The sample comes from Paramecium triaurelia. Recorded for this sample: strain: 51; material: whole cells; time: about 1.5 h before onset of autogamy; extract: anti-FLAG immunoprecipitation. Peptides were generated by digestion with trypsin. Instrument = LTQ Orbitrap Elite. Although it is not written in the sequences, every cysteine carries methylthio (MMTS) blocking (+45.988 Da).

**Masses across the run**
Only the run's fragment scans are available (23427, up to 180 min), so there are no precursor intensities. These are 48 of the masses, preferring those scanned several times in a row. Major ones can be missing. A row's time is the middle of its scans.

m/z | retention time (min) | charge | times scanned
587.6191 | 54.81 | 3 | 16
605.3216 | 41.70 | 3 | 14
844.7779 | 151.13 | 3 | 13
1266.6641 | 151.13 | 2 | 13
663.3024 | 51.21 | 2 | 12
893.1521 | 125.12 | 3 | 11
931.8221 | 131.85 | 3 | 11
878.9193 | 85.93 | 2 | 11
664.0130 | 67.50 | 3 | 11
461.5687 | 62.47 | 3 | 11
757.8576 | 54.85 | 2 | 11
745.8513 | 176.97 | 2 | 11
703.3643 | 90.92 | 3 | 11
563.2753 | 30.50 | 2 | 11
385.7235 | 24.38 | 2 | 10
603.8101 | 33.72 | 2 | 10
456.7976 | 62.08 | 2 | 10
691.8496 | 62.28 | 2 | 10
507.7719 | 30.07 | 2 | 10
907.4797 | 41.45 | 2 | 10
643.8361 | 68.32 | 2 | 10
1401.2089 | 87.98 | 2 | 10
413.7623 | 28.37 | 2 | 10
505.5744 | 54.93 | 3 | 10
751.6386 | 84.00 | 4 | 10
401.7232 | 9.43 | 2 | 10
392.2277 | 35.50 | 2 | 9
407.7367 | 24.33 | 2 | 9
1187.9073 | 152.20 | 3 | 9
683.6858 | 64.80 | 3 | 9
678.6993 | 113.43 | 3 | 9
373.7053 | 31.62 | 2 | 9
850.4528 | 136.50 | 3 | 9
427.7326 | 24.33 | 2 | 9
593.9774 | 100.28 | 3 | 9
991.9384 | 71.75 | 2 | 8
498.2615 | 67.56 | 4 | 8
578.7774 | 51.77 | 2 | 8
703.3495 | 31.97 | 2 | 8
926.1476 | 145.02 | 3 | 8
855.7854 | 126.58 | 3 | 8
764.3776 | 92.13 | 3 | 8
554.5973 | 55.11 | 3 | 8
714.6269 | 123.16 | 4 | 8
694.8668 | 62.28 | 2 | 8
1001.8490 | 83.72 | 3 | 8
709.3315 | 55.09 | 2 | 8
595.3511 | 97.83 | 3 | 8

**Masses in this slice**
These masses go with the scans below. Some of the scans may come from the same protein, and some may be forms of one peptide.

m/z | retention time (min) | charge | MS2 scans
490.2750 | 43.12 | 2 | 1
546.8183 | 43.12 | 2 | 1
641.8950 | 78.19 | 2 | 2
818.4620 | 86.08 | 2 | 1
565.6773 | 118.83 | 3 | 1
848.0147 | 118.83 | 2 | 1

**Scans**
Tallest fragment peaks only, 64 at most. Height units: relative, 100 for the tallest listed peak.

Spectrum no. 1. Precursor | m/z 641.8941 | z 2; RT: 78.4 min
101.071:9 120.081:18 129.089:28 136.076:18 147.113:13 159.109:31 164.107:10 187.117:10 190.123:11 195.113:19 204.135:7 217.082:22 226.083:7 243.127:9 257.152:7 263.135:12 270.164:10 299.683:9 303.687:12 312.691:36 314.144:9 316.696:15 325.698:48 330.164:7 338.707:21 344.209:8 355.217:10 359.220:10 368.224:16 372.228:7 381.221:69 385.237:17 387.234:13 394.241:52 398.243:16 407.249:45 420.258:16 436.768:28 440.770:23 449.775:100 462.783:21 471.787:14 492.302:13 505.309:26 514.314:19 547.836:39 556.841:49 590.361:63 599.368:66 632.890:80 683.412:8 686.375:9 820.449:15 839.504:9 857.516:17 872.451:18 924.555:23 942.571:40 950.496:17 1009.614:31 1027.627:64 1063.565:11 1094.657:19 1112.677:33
Fragment assignments: no assignments
Hits: unidentified

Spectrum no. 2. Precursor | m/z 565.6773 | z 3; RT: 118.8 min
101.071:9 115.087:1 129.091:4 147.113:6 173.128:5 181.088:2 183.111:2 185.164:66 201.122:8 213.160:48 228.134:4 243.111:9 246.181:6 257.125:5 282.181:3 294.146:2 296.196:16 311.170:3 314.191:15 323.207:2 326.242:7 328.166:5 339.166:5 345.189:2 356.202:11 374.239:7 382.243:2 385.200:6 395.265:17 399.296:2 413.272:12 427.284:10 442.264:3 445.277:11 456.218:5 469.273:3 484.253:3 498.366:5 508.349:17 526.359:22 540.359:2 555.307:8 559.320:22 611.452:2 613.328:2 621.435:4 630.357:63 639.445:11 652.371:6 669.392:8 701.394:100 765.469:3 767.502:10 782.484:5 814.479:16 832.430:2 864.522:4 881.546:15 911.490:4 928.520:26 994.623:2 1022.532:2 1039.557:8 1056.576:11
Fragment assignments: {"101.071": "Q immonium", "147.113": "y1", "173.128": "internal LS-28", "183.111": "internal LS-18", "185.164": "a2", "201.122": "internal LS", "213.160": "b2", "228.134": "internal NL", "243.111": "internal QN", "246.181": "y2", "257.125": "internal AAN", "326.242": "b3", "374.239": "y3", "395.265": "b4-18", "413.272": "b4", "442.264": "internal SLLQ", "445.277": "y4", "469.273": "internal LLQN", "498.366": "a5", "508.349": "b5-18", "526.359": "b5", "559.320": "y5", "611.452": "a6", "613.328": "y6-17", "621.435": "b6-18", "630.357": "y6", "639.445": "b6", "701.394": "y7", "767.502": "b7", "814.479": "y8", "864.522": "b8-17", "881.546": "b8", "911.490": "y9-17", "928.520": "y9", "994.623": "b9", "1039.557": "y10-17", "1056.576": "y10"}
Hits: {"IVLSLLQNLAANAQVK": "99%"}
Protein: Large ribosomal subunit protein uL22 (POCTA_138.1.T0270076, A0A8S1TFH9, Paramecium octaurelia)

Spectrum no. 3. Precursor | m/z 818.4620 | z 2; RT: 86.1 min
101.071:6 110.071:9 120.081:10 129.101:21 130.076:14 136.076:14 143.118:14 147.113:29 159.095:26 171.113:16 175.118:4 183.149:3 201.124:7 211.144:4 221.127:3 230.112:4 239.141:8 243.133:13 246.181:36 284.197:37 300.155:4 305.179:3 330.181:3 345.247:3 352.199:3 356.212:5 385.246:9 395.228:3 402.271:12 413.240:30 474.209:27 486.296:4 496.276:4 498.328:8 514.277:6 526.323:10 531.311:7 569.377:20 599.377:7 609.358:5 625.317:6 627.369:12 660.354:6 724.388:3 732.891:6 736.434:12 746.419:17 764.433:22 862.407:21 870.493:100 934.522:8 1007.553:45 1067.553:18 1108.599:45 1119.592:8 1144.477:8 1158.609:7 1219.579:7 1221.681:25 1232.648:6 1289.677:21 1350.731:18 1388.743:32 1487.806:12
Fragment assignments: {"110.071": "H immonium", "129.101": "y1-18", "143.118": "a2", "147.113": "y1", "171.113": "b2", "183.149": "internal PL-28", "211.144": "internal PL", "243.133": "internal LE", "246.181": "y2", "284.197": "b3", "345.247": "y3", "352.199": "internal LTH", "385.246": "y4-17", "395.228": "b4-18", "402.271": "y4", "413.240": "b4", "498.328": "a5", "526.323": "b5", "531.311": "y5", "599.377": "a6", "609.358": "b6-18", "625.317": "internal PLEEGV", "627.369": "b6", "660.354": "y6", "736.434": "a7", "746.419": "b7-18", "764.433": "b7", "870.493": "y8", "1007.553": "y9", "1108.599": "y10", "1221.681": "y11", "1232.648": "b11", "1289.677": "b12", "1350.731": "y12", "1388.743": "b13", "1487.806": "b14"}
Hits: {"GLLELTHPLEEGVVK with an M+2 precursor": "99%"}
Protein: Actin-related protein 2 (POCTA_138.1.T0220340, A0A8S1TD26, Paramecium octaurelia)

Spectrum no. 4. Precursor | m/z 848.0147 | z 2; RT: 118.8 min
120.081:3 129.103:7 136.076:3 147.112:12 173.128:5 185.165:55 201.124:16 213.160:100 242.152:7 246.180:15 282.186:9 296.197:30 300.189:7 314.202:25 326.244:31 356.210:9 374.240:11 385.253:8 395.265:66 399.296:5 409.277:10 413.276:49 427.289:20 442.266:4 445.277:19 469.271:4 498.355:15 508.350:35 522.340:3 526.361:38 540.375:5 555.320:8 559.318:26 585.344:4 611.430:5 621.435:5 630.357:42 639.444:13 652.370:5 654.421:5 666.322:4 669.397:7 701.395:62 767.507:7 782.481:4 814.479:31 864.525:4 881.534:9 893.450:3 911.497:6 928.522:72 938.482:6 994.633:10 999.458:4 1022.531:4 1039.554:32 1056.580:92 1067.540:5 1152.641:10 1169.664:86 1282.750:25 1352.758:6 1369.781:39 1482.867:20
Same neutral mass as scan 2, at another charge and at about the same time. Shared peaks include scan 2's y3, y4, y5, y6, y7, y8, y9 and y10.
Fragment assignments: {"129.103": "y1-18", "147.112": "y1", "173.128": "internal LS-28", "185.165": "a2", "201.124": "internal LS", "213.160": "b2", "242.152": "internal LQ", "246.180": "y2", "300.189": "internal VLS", "326.244": "b3", "374.240": "y3", "395.265": "b4-18", "413.276": "b4", "427.289": "internal LSLL", "442.266": "internal SLLQ", "445.277": "y4", "508.350": "b5-18", "526.361": "b5", "559.318": "y5", "621.435": "b6-18", "630.357": "y6", "639.444": "b6", "701.395": "y7", "767.507": "b7", "814.479": "y8", "864.525": "b8-17", "911.497": "y9-17", "928.522": "y9", "994.633": "b9", "1039.554": "y10-17", "1056.580": "y10", "1152.641": "y11-17", "1169.664": "y11", "1282.750": "y12", "1352.758": "y13-17", "1369.781": "y13", "1482.867": "y14"}
Hits: {"IVLSLLQNLAANAQVK": "99%"}
Protein: Large ribosomal subunit protein uL22 (POCTA_138.1.T0270076, A0A8S1TFH9, Paramecium octaurelia)

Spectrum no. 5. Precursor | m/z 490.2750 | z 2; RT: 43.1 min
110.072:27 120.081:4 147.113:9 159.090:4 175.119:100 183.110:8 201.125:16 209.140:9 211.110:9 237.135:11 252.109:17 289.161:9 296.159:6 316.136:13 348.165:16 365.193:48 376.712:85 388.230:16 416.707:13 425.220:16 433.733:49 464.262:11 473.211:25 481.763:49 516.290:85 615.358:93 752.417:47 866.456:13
Fragment assignments: {"110.072": "H immonium", "175.119": "y1", "209.140": "internal HV-28", "211.110": "b2-17", "237.135": "internal HV", "252.109": "internal NH", "289.161": "y2", "348.165": "b3-17", "365.193": "b3", "376.712": "y6^2+", "388.230": "y3", "425.220": "y7-17^2+", "433.733": "y7^2+", "464.262": "b4", "481.763": "precursor-17^2+", "516.290": "y4", "615.358": "y5", "752.417": "y6", "866.456": "y7"}
Hits: {"INHVQVNR": "99%"}
Protein: Large ribosomal subunit protein uL22 (POCTA_138.1.T0270076, A0A8S1TFH9, Paramecium octaurelia)

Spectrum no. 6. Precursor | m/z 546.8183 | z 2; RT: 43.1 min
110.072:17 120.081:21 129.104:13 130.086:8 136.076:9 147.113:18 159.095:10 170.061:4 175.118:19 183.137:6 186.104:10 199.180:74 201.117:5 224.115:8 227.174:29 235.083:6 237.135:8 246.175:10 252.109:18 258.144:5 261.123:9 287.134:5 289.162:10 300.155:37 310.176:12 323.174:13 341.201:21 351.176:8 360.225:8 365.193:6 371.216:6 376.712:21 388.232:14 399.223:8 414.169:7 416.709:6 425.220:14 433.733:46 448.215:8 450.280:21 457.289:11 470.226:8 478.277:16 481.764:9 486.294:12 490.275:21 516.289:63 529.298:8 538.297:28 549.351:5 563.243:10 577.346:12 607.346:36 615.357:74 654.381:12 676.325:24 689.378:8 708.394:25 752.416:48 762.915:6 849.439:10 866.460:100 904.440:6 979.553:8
Against scan 5, the neutral mass is about 113.09 Da heavier. The peaks in common include scan 5's y2, y3, y4, y5, y6, y6^2+, y7 and y7^2+. Moved by the same mass: scan 5's b3 to 478.277 (b4 here), b4 to 577.346 (b5 here).
Fragment assignments: {"110.072": "H immonium", "175.118": "y1", "199.180": "a2", "224.115": "internal NH-28", "227.174": "b2", "237.135": "internal HV", "252.109": "internal NH", "289.162": "y2", "351.176": "internal NHV", "365.193": "internal INH", "376.712": "y6^2+", "388.232": "y3", "425.220": "y7-17^2+", "433.733": "y7^2+", "450.280": "a4", "478.277": "b4", "481.764": "y8-17^2+", "490.275": "y8^2+", "516.289": "y4", "549.351": "a5", "577.346": "b5", "615.357": "y5", "752.416": "y6", "849.439": "y7-17", "866.460": "y7"}
Hits: {"IINHVQVNR": "99%"}
Protein: Large ribosomal subunit protein uL22 (POCTA_138.1.T0270076, A0A8S1TFH9, Paramecium octaurelia)

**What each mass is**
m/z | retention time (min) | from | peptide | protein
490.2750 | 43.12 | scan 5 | INHVQVNR | Large ribosomal subunit protein uL22 (A0A8S1TFH9)
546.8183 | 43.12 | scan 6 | IINHVQVNR | Large ribosomal subunit protein uL22 (A0A8S1TFH9)
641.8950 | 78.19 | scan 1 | unlabelled | -
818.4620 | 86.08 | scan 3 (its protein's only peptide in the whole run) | GLLELTHPLEEGVVK with an M+2 precursor | Actin-related protein 2 (A0A8S1TD26) (rests on one peptide)
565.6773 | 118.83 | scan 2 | IVLSLLQNLAANAQVK | Large ribosomal subunit protein uL22 (A0A8S1TFH9)
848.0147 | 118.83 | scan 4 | IVLSLLQNLAANAQVK | Large ribosomal subunit protein uL22 (A0A8S1TFH9)

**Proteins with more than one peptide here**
- Scans 2, 4, 5 and 6: 3 peptides of Large ribosomal subunit protein uL22 (POCTA_138.1.T0270076, A0A8S1TFH9, Paramecium octaurelia). These scans cover residues 91-106 and 114-122 of its 184 residues.